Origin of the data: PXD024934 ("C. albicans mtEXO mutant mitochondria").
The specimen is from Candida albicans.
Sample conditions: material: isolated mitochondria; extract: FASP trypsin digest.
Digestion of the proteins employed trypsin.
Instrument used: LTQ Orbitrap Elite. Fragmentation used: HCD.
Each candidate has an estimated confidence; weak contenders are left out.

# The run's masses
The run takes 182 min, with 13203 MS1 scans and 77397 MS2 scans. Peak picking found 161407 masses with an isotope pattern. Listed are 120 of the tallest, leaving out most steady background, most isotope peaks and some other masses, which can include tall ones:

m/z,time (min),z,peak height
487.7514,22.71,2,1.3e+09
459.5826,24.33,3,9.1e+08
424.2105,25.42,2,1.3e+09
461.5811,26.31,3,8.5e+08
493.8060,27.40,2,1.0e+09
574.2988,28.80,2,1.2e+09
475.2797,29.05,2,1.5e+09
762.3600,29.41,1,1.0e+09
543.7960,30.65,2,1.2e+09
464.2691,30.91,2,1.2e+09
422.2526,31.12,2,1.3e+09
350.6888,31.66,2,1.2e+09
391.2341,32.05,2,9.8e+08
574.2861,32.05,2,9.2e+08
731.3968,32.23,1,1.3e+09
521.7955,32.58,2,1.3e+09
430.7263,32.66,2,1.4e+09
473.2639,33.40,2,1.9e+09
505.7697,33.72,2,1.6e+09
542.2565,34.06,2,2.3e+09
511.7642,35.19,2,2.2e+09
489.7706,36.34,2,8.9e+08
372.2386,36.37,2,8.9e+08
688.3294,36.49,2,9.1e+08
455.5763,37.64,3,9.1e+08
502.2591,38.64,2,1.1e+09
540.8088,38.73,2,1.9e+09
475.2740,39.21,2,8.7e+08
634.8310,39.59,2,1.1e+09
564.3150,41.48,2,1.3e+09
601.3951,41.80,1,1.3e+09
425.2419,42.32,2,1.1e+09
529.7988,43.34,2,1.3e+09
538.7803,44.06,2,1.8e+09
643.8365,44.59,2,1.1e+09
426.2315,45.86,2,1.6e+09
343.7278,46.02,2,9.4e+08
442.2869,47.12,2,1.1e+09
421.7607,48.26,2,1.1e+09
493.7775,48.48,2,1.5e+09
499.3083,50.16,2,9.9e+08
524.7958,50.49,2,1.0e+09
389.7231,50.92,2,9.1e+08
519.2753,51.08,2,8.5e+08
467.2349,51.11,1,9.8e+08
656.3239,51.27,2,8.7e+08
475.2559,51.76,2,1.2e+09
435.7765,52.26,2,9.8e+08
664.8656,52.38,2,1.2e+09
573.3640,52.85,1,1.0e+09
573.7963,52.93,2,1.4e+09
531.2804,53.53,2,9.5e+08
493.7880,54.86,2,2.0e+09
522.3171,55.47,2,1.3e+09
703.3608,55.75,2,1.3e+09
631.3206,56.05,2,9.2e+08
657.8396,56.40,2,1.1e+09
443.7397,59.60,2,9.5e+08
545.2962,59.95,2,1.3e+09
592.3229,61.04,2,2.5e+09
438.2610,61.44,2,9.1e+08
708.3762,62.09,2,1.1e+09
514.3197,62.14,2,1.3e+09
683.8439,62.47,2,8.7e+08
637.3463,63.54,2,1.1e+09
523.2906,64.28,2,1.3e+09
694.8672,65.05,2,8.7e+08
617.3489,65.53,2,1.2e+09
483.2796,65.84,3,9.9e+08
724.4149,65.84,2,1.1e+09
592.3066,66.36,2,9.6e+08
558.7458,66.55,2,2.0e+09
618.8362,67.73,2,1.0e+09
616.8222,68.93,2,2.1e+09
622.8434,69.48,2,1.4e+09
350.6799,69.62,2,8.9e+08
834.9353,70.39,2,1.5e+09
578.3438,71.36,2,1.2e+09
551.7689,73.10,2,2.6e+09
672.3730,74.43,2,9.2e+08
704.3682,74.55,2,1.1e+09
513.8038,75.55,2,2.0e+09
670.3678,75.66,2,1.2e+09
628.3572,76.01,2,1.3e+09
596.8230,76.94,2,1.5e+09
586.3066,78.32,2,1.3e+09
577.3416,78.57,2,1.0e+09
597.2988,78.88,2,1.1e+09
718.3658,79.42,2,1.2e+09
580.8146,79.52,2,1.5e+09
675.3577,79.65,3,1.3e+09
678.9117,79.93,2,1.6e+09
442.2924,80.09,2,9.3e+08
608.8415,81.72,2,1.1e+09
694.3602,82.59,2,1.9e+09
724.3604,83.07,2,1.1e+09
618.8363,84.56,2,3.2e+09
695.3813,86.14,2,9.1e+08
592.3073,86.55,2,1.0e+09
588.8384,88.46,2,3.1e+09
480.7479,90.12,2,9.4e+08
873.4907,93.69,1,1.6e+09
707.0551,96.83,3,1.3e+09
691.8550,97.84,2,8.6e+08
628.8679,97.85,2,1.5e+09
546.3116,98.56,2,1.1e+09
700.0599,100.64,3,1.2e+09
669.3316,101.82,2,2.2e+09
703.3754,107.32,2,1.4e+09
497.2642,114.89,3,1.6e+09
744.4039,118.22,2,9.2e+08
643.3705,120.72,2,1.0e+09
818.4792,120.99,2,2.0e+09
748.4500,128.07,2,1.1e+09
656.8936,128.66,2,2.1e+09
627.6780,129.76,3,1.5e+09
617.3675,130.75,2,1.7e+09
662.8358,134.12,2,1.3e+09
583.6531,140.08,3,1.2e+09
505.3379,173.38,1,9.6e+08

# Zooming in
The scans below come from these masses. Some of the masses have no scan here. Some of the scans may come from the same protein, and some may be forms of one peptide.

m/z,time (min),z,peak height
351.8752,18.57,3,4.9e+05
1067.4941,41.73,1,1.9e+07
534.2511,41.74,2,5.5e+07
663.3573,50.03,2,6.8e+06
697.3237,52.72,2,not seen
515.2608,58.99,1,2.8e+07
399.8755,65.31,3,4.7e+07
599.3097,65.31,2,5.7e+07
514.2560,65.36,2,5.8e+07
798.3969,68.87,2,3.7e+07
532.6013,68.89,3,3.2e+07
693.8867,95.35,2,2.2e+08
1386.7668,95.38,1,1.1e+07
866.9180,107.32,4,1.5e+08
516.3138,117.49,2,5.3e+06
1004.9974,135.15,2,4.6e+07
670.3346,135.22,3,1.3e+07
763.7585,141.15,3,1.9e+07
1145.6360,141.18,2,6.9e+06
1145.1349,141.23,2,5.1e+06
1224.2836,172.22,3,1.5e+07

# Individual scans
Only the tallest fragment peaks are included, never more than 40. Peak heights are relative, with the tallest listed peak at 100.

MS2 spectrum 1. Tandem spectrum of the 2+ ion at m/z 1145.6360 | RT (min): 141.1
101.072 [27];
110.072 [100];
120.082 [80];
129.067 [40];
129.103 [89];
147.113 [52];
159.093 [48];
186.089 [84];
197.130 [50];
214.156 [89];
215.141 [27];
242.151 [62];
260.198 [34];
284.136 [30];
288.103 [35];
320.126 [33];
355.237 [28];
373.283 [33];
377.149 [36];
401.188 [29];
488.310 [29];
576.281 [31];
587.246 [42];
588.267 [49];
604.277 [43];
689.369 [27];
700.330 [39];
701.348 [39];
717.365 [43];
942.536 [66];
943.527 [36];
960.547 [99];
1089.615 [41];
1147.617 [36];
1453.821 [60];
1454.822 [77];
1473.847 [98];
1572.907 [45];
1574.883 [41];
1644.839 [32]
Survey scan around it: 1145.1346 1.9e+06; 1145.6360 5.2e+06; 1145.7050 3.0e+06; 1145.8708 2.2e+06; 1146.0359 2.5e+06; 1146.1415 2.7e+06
Putative peptide: ANVDGFLVGGASLKPEFVDIIK via the M+1 peak
Confidence in the match: fairly high
Alternatives: none in contention
Assigned peaks: y1 147.113 | y2 260.198 | y3 373.283 | y4 488.310 | y8 960.547 | y14 1473.847 | y15 1572.907 | b2 186.089 | b6 604.277 | b7 717.365 | y1-H2O 129.103 | y8-H2O 942.536 | y8-NH3 943.527 | b6-NH3 587.246 | b7-NH3 700.330 | a6 576.281 | a7 689.369 | internal GA-CO 101.072 | internal GA 129.067 | internal DGF 320.126 | internal PEFVD 588.267 | immonium F 120.082

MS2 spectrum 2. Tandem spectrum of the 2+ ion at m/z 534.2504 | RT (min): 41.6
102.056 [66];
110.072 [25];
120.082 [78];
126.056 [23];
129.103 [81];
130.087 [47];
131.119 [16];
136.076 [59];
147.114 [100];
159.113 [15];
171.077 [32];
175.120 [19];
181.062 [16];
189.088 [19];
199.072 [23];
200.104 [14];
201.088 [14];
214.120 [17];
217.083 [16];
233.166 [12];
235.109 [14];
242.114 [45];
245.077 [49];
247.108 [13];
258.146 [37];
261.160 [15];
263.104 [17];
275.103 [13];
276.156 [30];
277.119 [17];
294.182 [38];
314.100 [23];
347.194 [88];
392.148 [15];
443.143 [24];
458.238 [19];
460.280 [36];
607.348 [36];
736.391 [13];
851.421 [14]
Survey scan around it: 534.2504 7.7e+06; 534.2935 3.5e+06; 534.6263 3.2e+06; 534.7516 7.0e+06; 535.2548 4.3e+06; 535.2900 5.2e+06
Putative peptide: ESDEFIAEK
Confidence in the match: high
Alternatives: none in contention
Assigned peaks: y1 147.114 | y2 276.156 | y3 347.194 | y4 460.280 | y5 607.348 | y6 736.391 | y7 851.421 | b2 217.083 | y1-H2O 129.103 | y1-NH3 130.087 | y2-H2O 258.146 | b2-H2O 199.072 | b3-H2O 314.100 | b4-H2O 443.143 | a1 102.056 | a2 189.088 | internal AE 201.088 | internal FI-CO 233.166 | internal DE 245.077 | internal FI 261.160 | internal EF 277.119 | internal DEF 392.148 | immonium F 120.082

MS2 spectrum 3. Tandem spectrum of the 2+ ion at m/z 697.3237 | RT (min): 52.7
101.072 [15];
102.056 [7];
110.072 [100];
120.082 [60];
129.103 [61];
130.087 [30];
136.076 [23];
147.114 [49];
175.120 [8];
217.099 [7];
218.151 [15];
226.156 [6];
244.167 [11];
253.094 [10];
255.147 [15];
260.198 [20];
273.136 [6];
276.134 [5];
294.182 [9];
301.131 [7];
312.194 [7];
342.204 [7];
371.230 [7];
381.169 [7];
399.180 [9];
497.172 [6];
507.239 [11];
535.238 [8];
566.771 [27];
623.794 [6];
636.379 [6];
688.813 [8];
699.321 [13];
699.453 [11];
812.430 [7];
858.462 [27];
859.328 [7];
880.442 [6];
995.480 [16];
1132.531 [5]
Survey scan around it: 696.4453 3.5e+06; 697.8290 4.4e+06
Putative peptide: FNHDEDTFQLK
Confidence in the match: high
Alternatives: none in contention
Assigned peaks: y1 147.114 | y2 260.198 | y5 636.379 | y7 880.442 | y8 995.480 | y9 1132.531 | y9++ 566.771 | y10++ 623.794 | b3 399.180 | b7 859.328 | y1-H2O 129.103 | y1-NH3 130.087 | y3-NH3 371.230 | b3-H2O 381.169 | p-NH3++ 688.813 | internal HD 253.094 | internal FQ 276.134 | immonium Q 101.072 | immonium E 102.056 | immonium H 110.072 | immonium F 120.082

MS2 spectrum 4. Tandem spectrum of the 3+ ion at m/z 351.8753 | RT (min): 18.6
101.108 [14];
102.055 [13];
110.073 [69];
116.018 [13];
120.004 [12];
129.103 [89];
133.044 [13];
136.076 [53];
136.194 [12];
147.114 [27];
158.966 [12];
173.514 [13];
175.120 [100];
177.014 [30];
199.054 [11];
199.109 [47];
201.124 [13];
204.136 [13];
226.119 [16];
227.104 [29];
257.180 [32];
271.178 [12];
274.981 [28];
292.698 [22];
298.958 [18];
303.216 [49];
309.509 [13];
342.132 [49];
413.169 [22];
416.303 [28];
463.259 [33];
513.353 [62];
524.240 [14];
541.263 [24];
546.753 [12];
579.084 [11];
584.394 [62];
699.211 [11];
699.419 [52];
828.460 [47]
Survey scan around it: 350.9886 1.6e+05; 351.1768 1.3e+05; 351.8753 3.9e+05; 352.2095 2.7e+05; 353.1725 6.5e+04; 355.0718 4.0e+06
Putative peptide: KPEDAPIKR
Confidence in the match: high
Alternatives: none in contention
Assigned peaks: y1 175.120 | y2 303.216 | y3 416.303 | y4 513.353 | y4++ 257.180 | y5 584.394 | y5++ 292.698 | y6 699.419 | y7 828.460 | y8++ 463.259 | b5 541.263 | b4-NH3++ 227.104 | b5-NH3 524.240 | a1 101.108 | internal PED 342.132 | internal PEDA 413.169 | immonium E 102.055

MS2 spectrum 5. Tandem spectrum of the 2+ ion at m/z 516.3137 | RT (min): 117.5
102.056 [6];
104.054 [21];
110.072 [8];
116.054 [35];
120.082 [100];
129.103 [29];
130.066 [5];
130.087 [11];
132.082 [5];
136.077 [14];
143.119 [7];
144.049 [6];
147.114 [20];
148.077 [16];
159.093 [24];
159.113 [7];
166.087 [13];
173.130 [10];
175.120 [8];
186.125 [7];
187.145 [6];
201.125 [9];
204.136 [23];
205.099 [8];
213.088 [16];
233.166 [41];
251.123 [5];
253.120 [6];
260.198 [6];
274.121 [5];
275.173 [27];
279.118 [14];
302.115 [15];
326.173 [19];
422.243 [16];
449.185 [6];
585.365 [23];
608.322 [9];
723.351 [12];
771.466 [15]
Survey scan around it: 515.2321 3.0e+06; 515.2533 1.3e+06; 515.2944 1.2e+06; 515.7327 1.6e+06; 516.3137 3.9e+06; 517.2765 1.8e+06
Putative peptide: FISVPDILK
Confidence in the match: high
Alternatives: none in contention
Assigned peaks: y1 147.114 | y2 260.198 | y5 585.365 | y7 771.466 | y1-H2O 129.103 | y1-NH3 130.087 | a2 233.166 | internal PDI 326.173 | immonium F 120.082

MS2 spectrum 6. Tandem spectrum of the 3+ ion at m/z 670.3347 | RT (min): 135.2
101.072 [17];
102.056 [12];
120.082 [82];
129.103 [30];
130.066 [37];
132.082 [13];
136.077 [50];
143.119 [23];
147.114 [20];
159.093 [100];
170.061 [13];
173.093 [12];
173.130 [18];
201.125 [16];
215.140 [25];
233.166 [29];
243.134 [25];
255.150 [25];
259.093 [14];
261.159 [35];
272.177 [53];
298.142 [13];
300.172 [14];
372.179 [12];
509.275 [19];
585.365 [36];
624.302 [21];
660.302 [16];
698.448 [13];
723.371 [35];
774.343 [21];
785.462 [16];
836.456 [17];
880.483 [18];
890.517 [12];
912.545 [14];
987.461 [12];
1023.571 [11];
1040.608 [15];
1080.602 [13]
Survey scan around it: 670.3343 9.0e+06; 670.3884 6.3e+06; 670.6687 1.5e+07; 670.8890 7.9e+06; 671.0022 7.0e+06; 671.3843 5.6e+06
Putative peptide: YPEAAQNVNWLVDTFNK
Confidence in the match: high
Alternatives: none in contention
Assigned peaks: y1 147.114 | y2 261.159 | y4 509.275 | y5 624.302 | y6 723.371 | y7 836.456 | b6 660.302 | b7 774.343 | b9 987.461 | y1-H2O 129.103 | internal PEA 298.142 | immonium Q 101.072 | immonium E 102.056 | immonium F 120.082 | immonium Y 136.077 | immonium W 159.093
Probable co-eluting peptide: WLQDVLPVLEK, 2+, precursor 670.39. Ions: b2 300.172 | y5 585.365 | y6 698.448 | y8 912.545 | y9 1040.608

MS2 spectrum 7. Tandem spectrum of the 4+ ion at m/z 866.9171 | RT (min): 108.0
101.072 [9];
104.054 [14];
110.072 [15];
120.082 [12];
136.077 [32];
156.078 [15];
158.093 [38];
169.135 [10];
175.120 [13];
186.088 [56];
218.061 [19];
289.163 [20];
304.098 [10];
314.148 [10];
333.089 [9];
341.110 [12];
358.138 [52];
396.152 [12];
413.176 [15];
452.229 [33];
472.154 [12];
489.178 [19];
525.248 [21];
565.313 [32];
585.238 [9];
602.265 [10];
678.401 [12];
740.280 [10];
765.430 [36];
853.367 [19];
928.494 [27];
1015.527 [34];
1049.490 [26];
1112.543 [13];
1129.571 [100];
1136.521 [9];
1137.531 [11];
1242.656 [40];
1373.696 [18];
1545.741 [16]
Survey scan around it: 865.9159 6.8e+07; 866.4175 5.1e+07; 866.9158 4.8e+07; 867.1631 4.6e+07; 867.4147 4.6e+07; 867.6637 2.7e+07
Putative peptide: no reliable match
A peptide near this m/z would explain some peaks: NAGDMINSYSILYNR, 2+, precursor 865.92. Ions: y1 175.120 | b2 186.088 | y2 289.163 | b4 358.138 | y3 452.229 | b5 489.178 | y4 565.313 | y6 765.430 | y7 928.494 | y8 1015.527 | y9 1129.571 | y10 1242.656 | y11 1373.696 | y13 1545.741

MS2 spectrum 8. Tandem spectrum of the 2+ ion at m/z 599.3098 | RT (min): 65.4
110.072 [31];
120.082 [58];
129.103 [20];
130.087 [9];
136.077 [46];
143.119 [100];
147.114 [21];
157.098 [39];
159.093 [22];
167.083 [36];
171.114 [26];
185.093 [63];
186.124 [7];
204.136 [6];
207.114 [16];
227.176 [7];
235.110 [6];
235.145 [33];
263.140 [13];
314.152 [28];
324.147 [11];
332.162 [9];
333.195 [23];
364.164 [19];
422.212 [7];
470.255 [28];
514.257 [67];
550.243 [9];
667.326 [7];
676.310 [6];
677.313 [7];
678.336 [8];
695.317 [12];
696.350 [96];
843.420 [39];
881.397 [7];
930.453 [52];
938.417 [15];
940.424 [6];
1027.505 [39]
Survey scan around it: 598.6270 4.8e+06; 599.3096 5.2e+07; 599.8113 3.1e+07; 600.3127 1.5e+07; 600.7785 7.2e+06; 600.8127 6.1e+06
Putative peptide: AVPSFPEHWK
Confidence in the match: high
Alternatives: none in contention
Assigned peaks: y1 147.114 | y2 333.195 | y3 470.255 | y5 696.350 | y6 843.420 | y6++ 422.212 | y7 930.453 | y8 1027.505 | y8++ 514.257 | b2 171.114 | y1-H2O 129.103 | y1-NH3 130.087 | y5-H2O 678.336 | a2 143.119 | internal PS-CO 157.098 | internal PS-H2O 167.083 | internal PS 185.093 | internal SF-CO 207.114 | internal SF 235.110 | internal PSF-H2O 314.152 | internal HW 324.147 | internal PSF 332.162 | internal PEH 364.164 | internal PEHW 550.243 | internal PSFPEH 695.317 | immonium H 110.072 | immonium F 120.082 | immonium W 159.093

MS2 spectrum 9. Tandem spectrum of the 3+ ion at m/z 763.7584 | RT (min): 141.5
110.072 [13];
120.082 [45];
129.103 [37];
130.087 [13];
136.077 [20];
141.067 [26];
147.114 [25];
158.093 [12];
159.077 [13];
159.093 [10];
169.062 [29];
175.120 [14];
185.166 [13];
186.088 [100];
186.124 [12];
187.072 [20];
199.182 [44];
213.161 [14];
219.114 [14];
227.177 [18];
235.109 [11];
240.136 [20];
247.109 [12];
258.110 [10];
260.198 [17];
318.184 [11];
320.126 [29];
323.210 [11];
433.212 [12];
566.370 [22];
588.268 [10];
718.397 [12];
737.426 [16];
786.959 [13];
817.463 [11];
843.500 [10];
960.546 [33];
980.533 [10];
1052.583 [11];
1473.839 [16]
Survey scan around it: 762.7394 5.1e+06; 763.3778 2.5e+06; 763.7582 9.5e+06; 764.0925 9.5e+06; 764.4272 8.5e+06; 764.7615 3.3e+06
Putative peptide: ANVDGFLVGGASLKPEFVDIIK
Confidence in the match: fairly high
Alternatives: none in contention
Assigned peaks: y1 147.114 | y2 260.198 | y8 960.546 | y14 1473.839 | y14++ 737.426 | y15++ 786.959 | y16++ 843.500 | b2 186.088 | y1-H2O 129.103 | y1-NH3 130.087 | b2-NH3 169.062 | a2 158.093 | internal AS-H2O 141.067 | internal AS 159.077 | internal LV-CO 185.166 | internal II-CO 199.182 | internal LV 213.161 | internal II 227.177 | internal GFL 318.184 | internal DGF 320.126 | internal DGFL 433.212 | internal PEFVD 588.268 | immonium F 120.082

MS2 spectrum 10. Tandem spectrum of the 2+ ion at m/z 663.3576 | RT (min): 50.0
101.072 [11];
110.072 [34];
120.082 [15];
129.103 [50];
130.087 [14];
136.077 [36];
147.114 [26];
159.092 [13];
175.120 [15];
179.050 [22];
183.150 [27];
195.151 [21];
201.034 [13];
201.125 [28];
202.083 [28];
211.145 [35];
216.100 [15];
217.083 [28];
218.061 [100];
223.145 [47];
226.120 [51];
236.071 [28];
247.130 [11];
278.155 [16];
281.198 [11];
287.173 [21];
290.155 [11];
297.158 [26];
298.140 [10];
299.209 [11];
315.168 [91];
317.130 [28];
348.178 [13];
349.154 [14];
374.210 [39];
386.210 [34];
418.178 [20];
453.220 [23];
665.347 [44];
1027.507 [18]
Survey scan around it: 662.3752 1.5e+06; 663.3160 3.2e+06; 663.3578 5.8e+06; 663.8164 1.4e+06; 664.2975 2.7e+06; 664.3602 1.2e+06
Against scan 8, the neutral mass is about 128.10 Da heavier. The peaks in common include that scan's y1 and y8. Shifted by that mass: scan 8's b2 to 299.209 (b3 here).
Putative peptide: KAVPSFPEHWK
Confidence in the match: low
Alternatives: none in contention
Assigned peaks: y1 147.114 | y8 1027.507 | b3 299.209 | y1-H2O 129.103 | y1-NH3 130.087 | y3-NH3 453.220 | b3-H2O 281.198 | immonium H 110.072 | immonium F 120.082 | immonium W 159.092

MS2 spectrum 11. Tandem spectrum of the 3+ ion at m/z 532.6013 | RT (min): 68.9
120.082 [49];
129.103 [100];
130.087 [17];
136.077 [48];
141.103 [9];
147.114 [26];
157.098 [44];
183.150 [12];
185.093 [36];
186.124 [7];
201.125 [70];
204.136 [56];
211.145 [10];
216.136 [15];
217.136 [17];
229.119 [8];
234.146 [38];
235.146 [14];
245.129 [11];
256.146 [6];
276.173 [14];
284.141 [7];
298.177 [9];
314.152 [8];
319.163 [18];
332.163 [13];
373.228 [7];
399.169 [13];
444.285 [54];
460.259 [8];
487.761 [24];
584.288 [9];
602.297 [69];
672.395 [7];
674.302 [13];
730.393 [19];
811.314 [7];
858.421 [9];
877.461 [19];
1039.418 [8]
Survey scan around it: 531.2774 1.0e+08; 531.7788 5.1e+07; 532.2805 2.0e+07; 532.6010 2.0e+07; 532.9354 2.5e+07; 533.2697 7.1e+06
Putative peptide: DLSKDDYSDIPLSK
Confidence in the match: high
Alternatives: none in contention
Assigned peaks: y1 147.114 | y2 234.146 | y4 444.285 | y6 672.395 | b2 229.119 | b6 674.302 | b9 1039.418 | y1-H2O 129.103 | y1-NH3 130.087 | y2-H2O 216.136 | a2 201.125 | internal PLS 298.177 | immonium Y 136.077

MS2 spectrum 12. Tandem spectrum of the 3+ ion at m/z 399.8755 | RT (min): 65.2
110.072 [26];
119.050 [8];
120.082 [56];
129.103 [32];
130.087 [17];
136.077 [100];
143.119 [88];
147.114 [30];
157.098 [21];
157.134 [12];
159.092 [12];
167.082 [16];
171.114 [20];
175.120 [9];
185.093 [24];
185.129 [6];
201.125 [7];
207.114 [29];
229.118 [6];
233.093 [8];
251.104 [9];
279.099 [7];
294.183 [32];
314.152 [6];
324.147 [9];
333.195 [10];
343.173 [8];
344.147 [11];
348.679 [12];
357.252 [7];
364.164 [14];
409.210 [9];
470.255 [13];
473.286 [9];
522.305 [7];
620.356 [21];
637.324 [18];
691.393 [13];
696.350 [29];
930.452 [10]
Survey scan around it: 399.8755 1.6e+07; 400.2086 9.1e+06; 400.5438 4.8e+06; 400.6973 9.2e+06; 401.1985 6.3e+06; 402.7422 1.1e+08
Same neutral mass as scan 8, in a different charge state and at about the same time. Recurring here: that scan's b2, y1, y2, y3, y5 and y7.
Putative peptide: AVPSFPEHWK
Confidence in the match: high
Alternatives: none in contention
Assigned peaks: y1 147.114 | y2 333.195 | y3 470.255 | y5 696.350 | y5++ 348.679 | y7 930.452 | y8+++ 343.173 | b2 171.114 | y1-H2O 129.103 | y1-NH3 130.087 | a2 143.119 | internal PS-CO 157.098 | internal PS-H2O 167.082 | internal PS 185.093 | internal HW 324.147 | internal PEH 364.164 | immonium H 110.072 | immonium F 120.082 | immonium W 159.092

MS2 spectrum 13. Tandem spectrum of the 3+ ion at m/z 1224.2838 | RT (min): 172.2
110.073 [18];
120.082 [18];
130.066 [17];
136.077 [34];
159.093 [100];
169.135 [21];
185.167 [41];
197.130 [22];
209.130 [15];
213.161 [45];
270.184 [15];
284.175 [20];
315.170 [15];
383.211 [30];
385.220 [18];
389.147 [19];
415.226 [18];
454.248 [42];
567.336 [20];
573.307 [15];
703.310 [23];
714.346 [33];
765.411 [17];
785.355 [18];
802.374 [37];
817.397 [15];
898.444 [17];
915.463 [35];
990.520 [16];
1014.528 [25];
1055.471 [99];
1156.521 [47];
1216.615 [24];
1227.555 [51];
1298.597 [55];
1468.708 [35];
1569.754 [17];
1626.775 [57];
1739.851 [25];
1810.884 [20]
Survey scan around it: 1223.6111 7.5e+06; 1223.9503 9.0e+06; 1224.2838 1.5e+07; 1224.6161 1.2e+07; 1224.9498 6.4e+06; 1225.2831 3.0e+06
Putative peptide: IVSDWSNIVVAYEPVWAIGTGLAATPEDAEETHK via the M+2 peak
Confidence in the match: high
Alternatives: none in contention
Assigned peaks: y2 284.175 | y3 385.220 | y6 714.346 | y9 1055.471 | y10 1156.521 | y11 1227.555 | y12 1298.597 | y14 1468.708 | y15 1569.754 | y16 1626.775 | y17 1739.851 | y18 1810.884 | b2 213.161 | b4 415.226 | b7 802.374 | b8 915.463 | b9 1014.528 | b7-NH3 785.355 | b8-NH3 898.444 | a2 185.167 | internal PV-CO 169.135 | internal PV 197.130 | internal VVA 270.184 | internal SNI 315.170 | internal PVW 383.211 | internal SDW 389.147 | internal PVWA 454.248 | internal PVWAI 567.336 | immonium H 110.073 | immonium Y 136.077 | immonium W 159.093

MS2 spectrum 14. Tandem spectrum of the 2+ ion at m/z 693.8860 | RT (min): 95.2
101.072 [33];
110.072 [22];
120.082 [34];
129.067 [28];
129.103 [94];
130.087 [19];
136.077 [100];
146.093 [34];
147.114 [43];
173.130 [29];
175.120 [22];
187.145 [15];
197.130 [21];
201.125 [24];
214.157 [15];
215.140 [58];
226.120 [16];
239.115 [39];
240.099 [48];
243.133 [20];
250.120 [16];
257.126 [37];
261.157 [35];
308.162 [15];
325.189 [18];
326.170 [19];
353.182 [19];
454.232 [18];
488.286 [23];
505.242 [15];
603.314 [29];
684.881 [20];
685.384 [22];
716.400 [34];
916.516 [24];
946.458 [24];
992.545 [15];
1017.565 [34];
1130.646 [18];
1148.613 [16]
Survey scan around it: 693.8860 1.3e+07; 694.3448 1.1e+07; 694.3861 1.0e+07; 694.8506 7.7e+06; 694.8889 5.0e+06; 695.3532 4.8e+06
Putative peptide: QQITSIIDNLNK
Confidence in the match: high
Alternatives: none in contention
Assigned peaks: y1 147.114 | y2 261.157 | y4 488.286 | y5 603.314 | y6 716.400 | y8 916.516 | y9 1017.565 | y10 1130.646 | b2 257.126 | y1-H2O 129.103 | y1-NH3 130.087 | b2-H2O 239.115 | b2-NH3 240.099 | b3-NH3 353.182 | b4-NH3 454.232 | a1 101.072 | p-H2O++ 684.881 | internal SI-CO 173.130 | internal IT-CO 187.145 | internal IT-H2O 197.130 | internal SI 201.125 | internal IT 215.140 | p-H2O++ isotope 685.384

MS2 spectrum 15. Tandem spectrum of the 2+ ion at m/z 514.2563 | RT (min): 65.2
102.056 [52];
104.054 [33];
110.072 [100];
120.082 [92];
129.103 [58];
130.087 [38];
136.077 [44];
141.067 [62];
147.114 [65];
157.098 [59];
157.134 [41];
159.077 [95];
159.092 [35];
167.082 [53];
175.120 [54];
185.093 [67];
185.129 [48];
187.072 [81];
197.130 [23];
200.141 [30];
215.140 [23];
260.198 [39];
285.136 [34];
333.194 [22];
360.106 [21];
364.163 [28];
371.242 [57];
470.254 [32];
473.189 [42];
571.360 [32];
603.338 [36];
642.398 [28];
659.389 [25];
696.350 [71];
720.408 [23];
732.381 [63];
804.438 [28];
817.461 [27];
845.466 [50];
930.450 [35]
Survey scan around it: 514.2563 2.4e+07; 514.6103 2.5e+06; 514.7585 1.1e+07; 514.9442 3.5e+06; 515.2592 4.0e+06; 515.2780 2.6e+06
Against scan 12, this peptide measures about 170.11 Da lighter. The peaks in common include scan 12's y1, y2, y3, y5 and y7.
Putative peptide: PSFPEHWK
Confidence in the match: high
Alternatives: none in contention
Assigned peaks: y1 147.114 | y2 333.194 | y3 470.254 | y5 696.350 | y7 930.450 | b2 185.093 | y1-H2O 129.103 | y1-NH3 130.087 | b2-H2O 167.082 | a2 157.098 | internal PEH 364.163 | immonium E 102.056 | immonium H 110.072 | immonium F 120.082 | immonium W 159.092

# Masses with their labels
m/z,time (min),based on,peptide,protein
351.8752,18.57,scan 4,KPEDAPIKR,Small ribosomal subunit protein mS35 (Q5AI30)
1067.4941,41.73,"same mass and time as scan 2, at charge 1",ESDEFIAEK,TPI1
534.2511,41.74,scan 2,ESDEFIAEK,TPI1
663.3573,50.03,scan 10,KAVPSFPEHWK (uncertain),"Small ribosomal subunit protein mS35 (Q5AI30), if the peptide is right"
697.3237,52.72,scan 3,FNHDEDTFQLK,Small ribosomal subunit protein mS35 (Q5AI30)
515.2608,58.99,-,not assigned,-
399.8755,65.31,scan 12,AVPSFPEHWK,Small ribosomal subunit protein mS35 (Q5AI30)
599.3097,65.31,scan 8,AVPSFPEHWK,Small ribosomal subunit protein mS35 (Q5AI30)
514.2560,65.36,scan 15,PSFPEHWK,Small ribosomal subunit protein mS35 (Q5AI30)
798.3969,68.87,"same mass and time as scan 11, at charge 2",DLSKDDYSDIPLSK,Small ribosomal subunit protein mS35 (Q5AI30)
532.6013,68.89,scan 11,DLSKDDYSDIPLSK,Small ribosomal subunit protein mS35 (Q5AI30)
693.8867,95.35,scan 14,QQITSIIDNLNK,TPI1
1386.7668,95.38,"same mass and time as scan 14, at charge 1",QQITSIIDNLNK,TPI1
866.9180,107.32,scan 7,not assigned,-
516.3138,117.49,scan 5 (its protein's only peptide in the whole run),FISVPDILK,SMD3 (rests on one peptide)
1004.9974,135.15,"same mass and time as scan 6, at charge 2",YPEAAQNVNWLVDTFNK,Small ribosomal subunit protein mS35 (Q5AI30)
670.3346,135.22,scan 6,YPEAAQNVNWLVDTFNK,Small ribosomal subunit protein mS35 (Q5AI30)
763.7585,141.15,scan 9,ANVDGFLVGGASLKPEFVDIIK,TPI1
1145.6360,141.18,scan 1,ANVDGFLVGGASLKPEFVDIIK via the M+1 peak,TPI1
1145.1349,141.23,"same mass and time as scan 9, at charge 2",ANVDGFLVGGASLKPEFVDIIK,TPI1
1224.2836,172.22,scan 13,IVSDWSNIVVAYEPVWAIGTGLAATPEDAEETHK via the M+2 peak,TPI1

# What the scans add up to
- Scans 1, 2, 9, 13 and 14: 4 peptides of Triosephosphate isomerase (TPI1, Q9P940). These scans cover residues 18-29, 104-112, 153-186 and 224-245 of its 248 residues.
- Scans 3, 4, 6, 8, 11, 12 and 15: 6 peptides of Small ribosomal subunit protein mS35 (CAALFM_C103280WA, Q5AI30). These scans cover residues 207-217, 221-237, 244-257 and 267-285 of its 310 residues. Scan 10 may belong here too.